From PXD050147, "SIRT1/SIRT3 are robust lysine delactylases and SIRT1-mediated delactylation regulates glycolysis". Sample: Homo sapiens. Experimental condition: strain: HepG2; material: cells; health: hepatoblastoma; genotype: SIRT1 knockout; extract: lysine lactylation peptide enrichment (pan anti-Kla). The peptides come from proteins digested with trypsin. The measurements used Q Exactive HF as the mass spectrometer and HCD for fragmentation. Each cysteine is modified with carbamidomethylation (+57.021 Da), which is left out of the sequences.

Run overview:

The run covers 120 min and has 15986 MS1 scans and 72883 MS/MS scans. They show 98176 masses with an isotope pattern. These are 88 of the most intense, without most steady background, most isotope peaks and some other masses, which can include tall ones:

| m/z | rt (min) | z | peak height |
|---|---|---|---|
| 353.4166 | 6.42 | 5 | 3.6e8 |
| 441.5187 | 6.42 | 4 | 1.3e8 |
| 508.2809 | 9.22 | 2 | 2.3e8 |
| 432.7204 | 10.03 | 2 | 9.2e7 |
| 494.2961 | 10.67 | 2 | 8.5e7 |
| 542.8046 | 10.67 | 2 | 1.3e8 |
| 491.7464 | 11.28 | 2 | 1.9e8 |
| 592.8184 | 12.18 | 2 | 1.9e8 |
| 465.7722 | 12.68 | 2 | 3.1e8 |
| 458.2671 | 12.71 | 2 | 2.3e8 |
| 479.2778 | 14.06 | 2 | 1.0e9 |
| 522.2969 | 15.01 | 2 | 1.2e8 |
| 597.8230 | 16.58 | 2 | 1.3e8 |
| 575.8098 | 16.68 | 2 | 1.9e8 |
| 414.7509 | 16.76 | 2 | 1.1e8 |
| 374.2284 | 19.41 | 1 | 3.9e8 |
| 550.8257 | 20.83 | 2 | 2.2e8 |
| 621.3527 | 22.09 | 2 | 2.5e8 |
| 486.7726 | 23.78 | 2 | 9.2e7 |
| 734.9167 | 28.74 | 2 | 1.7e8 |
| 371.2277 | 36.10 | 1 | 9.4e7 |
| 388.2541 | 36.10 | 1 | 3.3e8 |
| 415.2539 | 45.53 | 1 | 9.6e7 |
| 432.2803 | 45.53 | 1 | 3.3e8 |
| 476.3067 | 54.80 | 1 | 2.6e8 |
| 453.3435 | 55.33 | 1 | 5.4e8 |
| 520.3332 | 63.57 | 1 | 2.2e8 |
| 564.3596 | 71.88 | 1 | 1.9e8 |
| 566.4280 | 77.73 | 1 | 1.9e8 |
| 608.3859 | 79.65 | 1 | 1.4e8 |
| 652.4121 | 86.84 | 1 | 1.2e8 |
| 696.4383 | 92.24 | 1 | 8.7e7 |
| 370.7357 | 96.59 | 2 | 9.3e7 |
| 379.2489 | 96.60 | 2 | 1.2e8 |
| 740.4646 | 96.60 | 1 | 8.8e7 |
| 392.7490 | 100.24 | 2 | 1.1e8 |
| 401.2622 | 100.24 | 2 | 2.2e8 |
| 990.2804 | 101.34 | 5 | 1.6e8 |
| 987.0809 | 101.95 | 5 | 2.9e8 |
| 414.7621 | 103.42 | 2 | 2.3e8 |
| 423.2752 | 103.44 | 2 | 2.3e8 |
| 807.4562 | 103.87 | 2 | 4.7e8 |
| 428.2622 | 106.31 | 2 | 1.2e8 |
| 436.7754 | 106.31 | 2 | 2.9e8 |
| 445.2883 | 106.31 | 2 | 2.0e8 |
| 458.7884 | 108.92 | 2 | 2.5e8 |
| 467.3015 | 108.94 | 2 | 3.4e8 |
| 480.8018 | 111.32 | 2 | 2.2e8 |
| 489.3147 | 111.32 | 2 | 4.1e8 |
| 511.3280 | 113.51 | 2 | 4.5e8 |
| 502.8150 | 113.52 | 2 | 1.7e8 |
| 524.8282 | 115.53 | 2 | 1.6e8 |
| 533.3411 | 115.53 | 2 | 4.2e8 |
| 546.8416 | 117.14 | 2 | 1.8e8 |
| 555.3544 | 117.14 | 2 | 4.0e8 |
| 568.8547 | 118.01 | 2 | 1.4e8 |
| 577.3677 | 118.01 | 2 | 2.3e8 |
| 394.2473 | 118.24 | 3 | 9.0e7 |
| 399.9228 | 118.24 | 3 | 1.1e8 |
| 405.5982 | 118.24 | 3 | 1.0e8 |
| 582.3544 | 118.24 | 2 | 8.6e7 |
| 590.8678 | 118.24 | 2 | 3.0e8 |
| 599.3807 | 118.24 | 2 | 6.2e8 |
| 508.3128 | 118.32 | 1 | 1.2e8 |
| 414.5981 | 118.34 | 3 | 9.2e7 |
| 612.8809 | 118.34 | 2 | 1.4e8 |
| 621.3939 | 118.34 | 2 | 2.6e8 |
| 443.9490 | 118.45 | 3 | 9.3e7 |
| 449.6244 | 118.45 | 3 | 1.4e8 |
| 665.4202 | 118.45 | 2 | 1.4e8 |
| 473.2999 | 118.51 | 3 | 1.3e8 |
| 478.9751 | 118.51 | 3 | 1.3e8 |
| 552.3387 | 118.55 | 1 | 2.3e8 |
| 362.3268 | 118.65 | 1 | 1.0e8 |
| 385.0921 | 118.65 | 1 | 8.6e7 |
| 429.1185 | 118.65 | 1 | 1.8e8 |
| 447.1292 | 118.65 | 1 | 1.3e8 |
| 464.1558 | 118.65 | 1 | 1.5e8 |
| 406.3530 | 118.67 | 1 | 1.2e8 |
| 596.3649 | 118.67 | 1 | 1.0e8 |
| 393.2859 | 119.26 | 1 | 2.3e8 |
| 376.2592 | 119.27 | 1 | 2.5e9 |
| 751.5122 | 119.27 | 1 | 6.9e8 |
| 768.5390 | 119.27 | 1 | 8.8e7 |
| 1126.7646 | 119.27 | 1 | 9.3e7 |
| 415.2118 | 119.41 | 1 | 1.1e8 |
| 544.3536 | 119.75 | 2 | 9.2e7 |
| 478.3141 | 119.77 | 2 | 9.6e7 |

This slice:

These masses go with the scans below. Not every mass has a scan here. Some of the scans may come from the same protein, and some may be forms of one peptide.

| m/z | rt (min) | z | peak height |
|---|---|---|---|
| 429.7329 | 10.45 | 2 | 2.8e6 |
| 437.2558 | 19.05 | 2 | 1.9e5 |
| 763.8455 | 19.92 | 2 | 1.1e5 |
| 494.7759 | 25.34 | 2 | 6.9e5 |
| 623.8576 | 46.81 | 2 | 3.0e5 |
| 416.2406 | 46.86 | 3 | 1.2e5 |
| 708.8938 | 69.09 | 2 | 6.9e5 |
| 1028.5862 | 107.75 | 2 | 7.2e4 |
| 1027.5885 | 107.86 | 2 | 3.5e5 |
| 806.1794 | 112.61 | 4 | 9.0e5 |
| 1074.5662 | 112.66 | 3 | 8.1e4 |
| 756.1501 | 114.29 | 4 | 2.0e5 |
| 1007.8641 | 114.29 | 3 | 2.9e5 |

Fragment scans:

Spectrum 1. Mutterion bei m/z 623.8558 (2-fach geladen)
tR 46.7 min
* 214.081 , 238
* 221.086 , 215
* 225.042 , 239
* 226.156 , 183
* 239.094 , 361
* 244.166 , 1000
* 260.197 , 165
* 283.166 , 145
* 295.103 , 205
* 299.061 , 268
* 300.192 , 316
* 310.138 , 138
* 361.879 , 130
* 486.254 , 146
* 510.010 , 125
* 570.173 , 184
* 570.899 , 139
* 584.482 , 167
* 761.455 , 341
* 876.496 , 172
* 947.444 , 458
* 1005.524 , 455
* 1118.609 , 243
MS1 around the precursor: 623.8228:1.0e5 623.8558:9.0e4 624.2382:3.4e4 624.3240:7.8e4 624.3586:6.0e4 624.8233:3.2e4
Fragment ions:
ion	m/z
y2 +LK	260.197
y6	761.455
y8 +ED	1005.524
y9 +L	1118.609
b4	486.254
Likeliest peptide: KLEDGPK[+72.0211]FLK
Probability: 85%
Alternative assignments: none
Protein: Elongation factor 1-alpha 1 (EEF1A1, P68104) (or a close relative)

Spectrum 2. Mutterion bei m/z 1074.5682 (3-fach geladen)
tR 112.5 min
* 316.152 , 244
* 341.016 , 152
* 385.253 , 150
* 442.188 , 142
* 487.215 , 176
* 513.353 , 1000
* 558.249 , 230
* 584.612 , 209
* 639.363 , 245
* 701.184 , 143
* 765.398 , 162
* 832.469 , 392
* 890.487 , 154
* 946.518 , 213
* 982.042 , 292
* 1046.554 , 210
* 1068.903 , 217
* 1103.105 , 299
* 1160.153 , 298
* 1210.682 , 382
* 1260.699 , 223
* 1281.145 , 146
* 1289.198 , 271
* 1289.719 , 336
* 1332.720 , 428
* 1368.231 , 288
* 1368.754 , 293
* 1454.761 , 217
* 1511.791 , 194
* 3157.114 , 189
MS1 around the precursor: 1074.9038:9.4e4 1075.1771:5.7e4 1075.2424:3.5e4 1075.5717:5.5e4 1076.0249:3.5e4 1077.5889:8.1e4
Fragment ions:
ion	m/z
y3 +PLR	385.253
y4 +K	513.353
y11^2	639.363
y14^2 +CIL	832.469
y16^2 +LD	946.518
y17^2 +A	982.042
y18^2 +E	1046.554
y19^2 +L	1103.105
y22^2 +TTL	1260.699
y23^2 +G	1289.198
y24^2 +S	1332.720
y25^2 +A	1368.231
b2 +K[+72.0211]D	316.152
b4 +GN	487.215
b5 +A	558.249
precursor-NH3^3	1068.903
Likeliest peptide: K[+72.0211]DGNASGTTLLEALDCILPPTRPTDKPLR
Probability: 40%
Alternative assignments: none
Protein: Elongation factor 1-alpha 1 (EEF1A1, P68104) (or a close relative), if the peptide is right

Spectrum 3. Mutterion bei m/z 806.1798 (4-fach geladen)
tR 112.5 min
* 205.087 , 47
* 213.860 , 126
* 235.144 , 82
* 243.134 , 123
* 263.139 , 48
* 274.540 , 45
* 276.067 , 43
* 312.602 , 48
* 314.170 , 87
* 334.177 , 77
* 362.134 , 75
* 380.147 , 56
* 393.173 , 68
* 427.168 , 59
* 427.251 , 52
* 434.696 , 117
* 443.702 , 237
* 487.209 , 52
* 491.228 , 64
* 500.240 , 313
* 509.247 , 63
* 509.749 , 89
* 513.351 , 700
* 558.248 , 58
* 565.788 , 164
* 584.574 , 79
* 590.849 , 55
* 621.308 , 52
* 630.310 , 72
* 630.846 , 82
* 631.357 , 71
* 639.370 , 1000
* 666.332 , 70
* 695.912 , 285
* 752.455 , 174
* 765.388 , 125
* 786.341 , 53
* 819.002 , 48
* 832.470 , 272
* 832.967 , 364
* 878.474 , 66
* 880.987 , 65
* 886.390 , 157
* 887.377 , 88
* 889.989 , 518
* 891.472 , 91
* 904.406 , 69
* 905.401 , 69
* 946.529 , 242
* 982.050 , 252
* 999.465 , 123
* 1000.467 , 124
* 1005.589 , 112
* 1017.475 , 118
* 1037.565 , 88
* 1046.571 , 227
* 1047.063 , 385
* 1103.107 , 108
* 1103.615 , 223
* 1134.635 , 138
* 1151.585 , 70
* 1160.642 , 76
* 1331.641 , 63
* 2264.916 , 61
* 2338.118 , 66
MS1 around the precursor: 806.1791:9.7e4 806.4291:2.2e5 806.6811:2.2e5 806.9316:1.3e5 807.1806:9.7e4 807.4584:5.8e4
Fragment ions:
ion	m/z
y4	513.351
y10^2	590.849
y11^2 +P	639.370
y12^2 +L	695.912
y13^2 +I	752.455
y14^2 +C	832.470
y15^2 +D	889.989
y16^2 +L	946.529
y16^3	631.357
y17^2 +A	982.050
y18^2 +E	1046.571
y19^2 +L	1103.107
b4	487.209
b5 +A	558.248
b9	904.406
b10 +L	1017.475
b10^2	509.247
b11^2 +L	565.788
b12^2 +E	630.310
y11-NH3^2	630.846
y15-H2O^2	880.987
y18-H2O^2	1037.565
b8-NH3	786.341
b8-H2O^2	393.173
b9-H2O	886.390
b9-NH3	887.377
b9-H2O^2	443.702
b10-H2O	999.465
b10-NH3	1000.467
b10-H2O^2	500.240
b12-H2O^2	621.308
int(LE)	243.134
int(DC)	276.067
int(LEA)	314.170
y14^2+i	832.967
b9+i	905.401
y19^2+i	1103.615
Likeliest peptide: K[+72.0211]DGNASGTTLLEALDCILPPTRPTDKPLR
Probability: 60%
Alternative assignments: none
Protein: Elongation factor 1-alpha 1 (EEF1A1, P68104) (or a close relative), if the peptide is right

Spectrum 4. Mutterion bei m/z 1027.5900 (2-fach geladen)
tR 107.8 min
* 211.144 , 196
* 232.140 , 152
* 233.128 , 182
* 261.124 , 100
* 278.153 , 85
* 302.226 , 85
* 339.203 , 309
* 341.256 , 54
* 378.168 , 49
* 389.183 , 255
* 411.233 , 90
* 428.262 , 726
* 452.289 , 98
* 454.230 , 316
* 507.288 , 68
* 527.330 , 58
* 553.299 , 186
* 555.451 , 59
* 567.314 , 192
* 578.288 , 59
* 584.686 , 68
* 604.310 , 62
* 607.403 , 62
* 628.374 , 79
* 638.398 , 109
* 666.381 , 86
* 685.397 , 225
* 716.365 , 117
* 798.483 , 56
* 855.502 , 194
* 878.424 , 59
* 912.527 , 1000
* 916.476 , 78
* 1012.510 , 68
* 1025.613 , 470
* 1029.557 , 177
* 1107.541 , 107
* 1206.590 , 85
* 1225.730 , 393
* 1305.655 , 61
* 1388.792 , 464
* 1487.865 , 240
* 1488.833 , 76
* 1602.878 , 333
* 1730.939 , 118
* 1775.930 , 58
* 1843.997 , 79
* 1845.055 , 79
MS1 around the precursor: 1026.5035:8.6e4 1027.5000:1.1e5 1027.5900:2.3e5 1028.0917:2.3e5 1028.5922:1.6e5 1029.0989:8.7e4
Fragment ions:
ion	m/z
y2 +GR	232.140
y4 +PV	428.262
y5 +V	527.330
y6 +T	628.374
y7 +G	685.397
y8 +I	798.483
y9 +G	855.502
y10 +G	912.527
y11 +I	1025.613
y12 +K[+72.0211]	1225.730
y13 +Y	1388.792
y14 +V	1487.865
y15 +D	1602.878
y16 +Q	1730.939
b2 +LP	211.144
b4 +LQ	452.289
b5 +D	567.314
b6 +V	666.381
b8 +YK[+72.0211]	1029.557
y4-NH3	411.233
int(PLQ)	339.203
int(DVY)	378.168
int(PLQD)	454.230
int(PLQDV)	553.299
int(PLQDVY)	716.365
Likeliest peptide: LPLQDVYK[+72.0211]IGGIGTVPVGR
Probability: 75%
Alternative assignments: none
Protein: Elongation factor 1-alpha 1 (EEF1A1, P68104) (or a close relative), if the peptide is right

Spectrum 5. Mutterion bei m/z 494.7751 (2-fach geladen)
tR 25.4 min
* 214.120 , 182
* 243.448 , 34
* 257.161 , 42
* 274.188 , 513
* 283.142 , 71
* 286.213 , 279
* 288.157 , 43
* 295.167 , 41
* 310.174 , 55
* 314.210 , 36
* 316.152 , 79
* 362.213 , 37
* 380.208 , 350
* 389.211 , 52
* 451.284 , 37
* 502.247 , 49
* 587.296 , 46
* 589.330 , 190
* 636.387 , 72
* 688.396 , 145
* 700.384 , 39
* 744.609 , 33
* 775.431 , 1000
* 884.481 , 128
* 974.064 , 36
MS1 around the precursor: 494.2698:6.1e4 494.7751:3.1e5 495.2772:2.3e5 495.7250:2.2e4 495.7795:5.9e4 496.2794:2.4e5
Fragment ions:
ion	m/z
y2 +VR	274.188
y3 +D	389.211
y4 +K[+72.0211]	589.330
y4^2	295.167
y5 +V	688.396
y6 +S	775.431
b2 +NV	214.120
y2-NH3	257.161
b3-H2O	283.142
int(K[+72.0211]D-CO)	288.157
int(K[+72.0211]D)	316.152
int(SVK[+72.0211]D)	502.247
Likeliest peptide: NVSVK[+72.0211]DVR
Probability: 75%
Alternative assignments: none
Protein: Elongation factor 1-alpha 1 (EEF1A1, P68104) (or a close relative), if the peptide is right

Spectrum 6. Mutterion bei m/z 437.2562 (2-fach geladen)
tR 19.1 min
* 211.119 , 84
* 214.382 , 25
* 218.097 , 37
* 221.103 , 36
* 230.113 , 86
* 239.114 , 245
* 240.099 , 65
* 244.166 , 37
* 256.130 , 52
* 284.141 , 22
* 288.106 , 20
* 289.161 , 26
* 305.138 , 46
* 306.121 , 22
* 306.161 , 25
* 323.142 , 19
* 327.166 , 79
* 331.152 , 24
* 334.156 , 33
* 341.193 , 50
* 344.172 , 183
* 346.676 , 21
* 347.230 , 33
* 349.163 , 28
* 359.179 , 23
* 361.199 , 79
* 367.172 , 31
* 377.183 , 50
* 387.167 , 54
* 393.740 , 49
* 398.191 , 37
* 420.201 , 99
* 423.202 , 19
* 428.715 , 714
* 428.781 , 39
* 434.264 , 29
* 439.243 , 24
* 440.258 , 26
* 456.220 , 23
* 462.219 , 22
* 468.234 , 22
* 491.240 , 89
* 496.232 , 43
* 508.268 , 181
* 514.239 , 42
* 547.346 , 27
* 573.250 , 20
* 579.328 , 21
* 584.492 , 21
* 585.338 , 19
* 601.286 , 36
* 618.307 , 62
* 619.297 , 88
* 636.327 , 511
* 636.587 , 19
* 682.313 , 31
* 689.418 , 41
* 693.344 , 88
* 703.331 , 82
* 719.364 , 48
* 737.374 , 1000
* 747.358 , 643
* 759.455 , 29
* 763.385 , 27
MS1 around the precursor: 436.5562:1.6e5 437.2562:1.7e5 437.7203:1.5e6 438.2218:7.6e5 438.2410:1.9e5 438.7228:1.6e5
Fragment ions: no assignments
Likeliest peptide: unknown

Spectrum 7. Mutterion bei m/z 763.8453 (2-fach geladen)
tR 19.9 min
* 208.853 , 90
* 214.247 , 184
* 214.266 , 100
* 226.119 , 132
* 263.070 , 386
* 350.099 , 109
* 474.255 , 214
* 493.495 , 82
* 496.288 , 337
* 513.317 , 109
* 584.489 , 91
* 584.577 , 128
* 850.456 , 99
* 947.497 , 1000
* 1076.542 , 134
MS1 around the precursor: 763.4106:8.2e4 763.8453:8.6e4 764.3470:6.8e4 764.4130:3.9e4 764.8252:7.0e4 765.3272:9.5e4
Fragment ions:
ion	m/z
y6	850.456
y7 +P	947.497
y7^2	474.255
y8 +E	1076.542
b2 +M[+15.9949]D	263.070
b3 +S	350.099
Likeliest peptide: M[+15.9949]DSTEPPYSQK[+72.0211]R
Probability: 35%
Alternative assignments: none
Protein: Elongation factor 1-alpha 1 (EEF1A1, P68104) (or a close relative), if the peptide is right

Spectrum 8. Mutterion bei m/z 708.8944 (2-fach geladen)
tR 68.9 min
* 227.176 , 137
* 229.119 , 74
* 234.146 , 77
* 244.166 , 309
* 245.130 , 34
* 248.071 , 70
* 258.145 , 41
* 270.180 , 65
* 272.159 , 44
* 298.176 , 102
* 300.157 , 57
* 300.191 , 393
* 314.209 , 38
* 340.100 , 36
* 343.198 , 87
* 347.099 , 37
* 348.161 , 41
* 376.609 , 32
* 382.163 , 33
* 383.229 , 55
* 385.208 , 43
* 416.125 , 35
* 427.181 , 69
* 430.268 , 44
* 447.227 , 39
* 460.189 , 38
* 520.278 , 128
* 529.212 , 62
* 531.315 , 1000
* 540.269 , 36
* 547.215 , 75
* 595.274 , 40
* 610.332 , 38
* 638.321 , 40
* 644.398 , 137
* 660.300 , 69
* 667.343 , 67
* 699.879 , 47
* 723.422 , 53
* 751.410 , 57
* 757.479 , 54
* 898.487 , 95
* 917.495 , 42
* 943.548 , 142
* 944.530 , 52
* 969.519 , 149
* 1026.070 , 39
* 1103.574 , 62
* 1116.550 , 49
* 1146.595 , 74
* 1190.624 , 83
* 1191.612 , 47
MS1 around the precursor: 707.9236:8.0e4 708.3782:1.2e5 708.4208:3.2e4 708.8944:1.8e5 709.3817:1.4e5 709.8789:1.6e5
Fragment ions:
ion	m/z
y2 +SK	234.146
y4 +PK[+72.0211]	531.315
y5 +I	644.398
y6 +L	757.479
y8 +GE	943.548
y9 +C	1103.574
y10 +S	1190.624
b2 +IL	227.176
b3 +S	314.209
b6 +CGE	660.300
precursor-H2O^2	699.879
int(GEL)	300.157
int(PK[+72.0211]S)	385.208
int(CGEL)	460.189
Likeliest peptide: ILSCGELIPK[+72.0211]SK
Probability: 90%
Alternative assignments: none
Protein: Peptidyl-prolyl cis-trans isomerase G (PPIG, Q13427)

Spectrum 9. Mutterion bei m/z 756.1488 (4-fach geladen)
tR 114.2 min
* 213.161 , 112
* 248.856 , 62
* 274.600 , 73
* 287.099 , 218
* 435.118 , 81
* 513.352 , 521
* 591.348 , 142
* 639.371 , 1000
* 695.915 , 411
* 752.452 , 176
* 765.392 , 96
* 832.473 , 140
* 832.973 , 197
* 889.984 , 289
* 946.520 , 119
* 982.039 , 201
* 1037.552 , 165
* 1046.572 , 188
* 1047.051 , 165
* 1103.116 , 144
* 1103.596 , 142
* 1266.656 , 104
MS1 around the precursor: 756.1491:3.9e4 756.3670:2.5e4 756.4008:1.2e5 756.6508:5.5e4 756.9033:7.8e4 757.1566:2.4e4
Fragment ions:
ion	m/z
y4	513.352
y11^2	639.371
y12^2 +L	695.915
y13^2 +I	752.452
y14^2 +C	832.473
y15^2 +D	889.984
y16^2 +L	946.520
y17^2 +A	982.039
y18^2 +E	1046.572
y19^2 +L	1103.116
b3 +DGN	287.099
y18-H2O^2	1037.552
y14^2+i	832.973
Likeliest peptide: DGNASGTTLLEALDCILPPTRPTDKPLR
Probability: 90%
Alternative assignments: none
Protein: Elongation factor 1-alpha 1 (EEF1A1, P68104) (or a close relative)

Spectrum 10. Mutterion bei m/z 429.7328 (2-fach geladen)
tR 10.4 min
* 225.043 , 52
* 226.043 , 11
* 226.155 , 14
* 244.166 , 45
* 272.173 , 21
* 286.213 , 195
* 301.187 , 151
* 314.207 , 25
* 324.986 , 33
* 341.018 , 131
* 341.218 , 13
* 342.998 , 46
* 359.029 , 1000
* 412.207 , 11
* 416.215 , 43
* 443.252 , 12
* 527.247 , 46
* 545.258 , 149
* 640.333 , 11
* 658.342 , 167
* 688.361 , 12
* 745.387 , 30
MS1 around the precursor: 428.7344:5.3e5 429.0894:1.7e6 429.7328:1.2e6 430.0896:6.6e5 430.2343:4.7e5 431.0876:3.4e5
Fragment ions:
ion	m/z
y2 +PK	244.166
y3 +G	301.187
y4 +D	416.215
y5 +E	545.258
y6 +L	658.342
b2 +K[+72.0211]L	314.207
b3 +E	443.252
y2-H2O	226.155
y5-H2O	527.247
y6-H2O	640.333
a2	286.213
Likeliest peptide: K[+72.0211]LEDGPK
Probability: 75%
Alternative assignments: none
Protein: Elongation factor 1-alpha 1 (EEF1A1, P68104) (or a close relative), if the peptide is right

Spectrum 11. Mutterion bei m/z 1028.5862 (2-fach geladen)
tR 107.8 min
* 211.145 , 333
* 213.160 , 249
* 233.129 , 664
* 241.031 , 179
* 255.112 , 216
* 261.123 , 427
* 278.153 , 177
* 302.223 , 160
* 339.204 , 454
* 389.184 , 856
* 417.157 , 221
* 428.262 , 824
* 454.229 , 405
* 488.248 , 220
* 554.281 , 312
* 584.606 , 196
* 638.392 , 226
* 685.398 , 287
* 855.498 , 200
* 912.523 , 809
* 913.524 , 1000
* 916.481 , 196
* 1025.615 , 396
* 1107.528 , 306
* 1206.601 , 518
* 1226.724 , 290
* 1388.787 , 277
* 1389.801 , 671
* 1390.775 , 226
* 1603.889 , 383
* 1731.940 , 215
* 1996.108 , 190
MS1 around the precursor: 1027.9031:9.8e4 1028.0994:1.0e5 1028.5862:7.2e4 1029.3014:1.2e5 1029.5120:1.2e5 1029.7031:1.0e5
Fragment ions:
ion	m/z
y4	428.262
y7 +GTV	685.398
y9 +GI	855.498
y10 +G	912.523
y11 +I	1025.615
y13 +YK[+72.0211]	1388.787
y16 +Q[+0.9840]DV	1731.940
b2 +LP	211.145
int(PLQ[+0.9840]DV)	554.281
y10+i	913.524
y13+i	1389.801
Likeliest peptide: LPLQ[+0.9840]DVYK[+72.0211]IGGIGTVPVGR picked at isotope +1
Probability: 25%
Alternative assignments: LPLQDVYK[+72.0211]IGGIGTVPVGR picked at isotope +2, 15%
Deamidation and a 13C precursor both add about 1 Da.
Protein: Elongation factor 1-alpha 1 (EEF1A1, P68104) (or a close relative), if the peptide is right

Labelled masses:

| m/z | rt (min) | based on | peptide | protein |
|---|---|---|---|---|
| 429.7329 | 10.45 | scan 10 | K[+72.0211]LEDGPK (uncertain) | EEF1A1 (or a close relative), if the peptide is right |
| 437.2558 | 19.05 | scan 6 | no label | - |
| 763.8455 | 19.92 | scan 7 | M[+15.9949]DSTEPPYSQK[+72.0211]R (only a guess) | EEF1A1 (or a close relative), if the peptide is right |
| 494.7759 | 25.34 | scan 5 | NVSVK[+72.0211]DVR (uncertain) | EEF1A1 (or a close relative), if the peptide is right |
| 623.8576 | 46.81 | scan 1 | KLEDGPK[+72.0211]FLK | EEF1A1 (or a close relative) |
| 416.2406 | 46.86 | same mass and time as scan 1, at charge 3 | KLEDGPK[+72.0211]FLK | EEF1A1 (or a close relative) |
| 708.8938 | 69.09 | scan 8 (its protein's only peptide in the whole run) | ILSCGELIPK[+72.0211]SK | PPIG (rests on one peptide) |
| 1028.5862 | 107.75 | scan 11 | LPLQ[+0.9840]DVYK[+72.0211]IGGIGTVPVGR picked at isotope +1 (only a guess) | EEF1A1 (or a close relative), if the peptide is right |
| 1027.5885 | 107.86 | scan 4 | LPLQDVYK[+72.0211]IGGIGTVPVGR (uncertain) | EEF1A1 (or a close relative), if the peptide is right |
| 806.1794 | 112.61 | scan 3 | K[+72.0211]DGNASGTTLLEALDCILPPTRPTDKPLR (uncertain) | EEF1A1 (or a close relative), if the peptide is right |
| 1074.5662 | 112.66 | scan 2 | K[+72.0211]DGNASGTTLLEALDCILPPTRPTDKPLR (only a guess) | EEF1A1 (or a close relative), if the peptide is right |
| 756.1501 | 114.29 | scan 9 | DGNASGTTLLEALDCILPPTRPTDKPLR | EEF1A1 (or a close relative) |
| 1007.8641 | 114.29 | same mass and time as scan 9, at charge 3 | DGNASGTTLLEALDCILPPTRPTDKPLR | EEF1A1 (or a close relative) |

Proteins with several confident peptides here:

- Scans 1 and 9: 2 peptides of Elongation factor 1-alpha 1 (EEF1A1, P68104). These scans cover residues 220-247 and 386-395 of its 462 residues. Each could also come from a close relative. Scans 2, 3, 4, 5, 7, 10 and 11 may belong here too.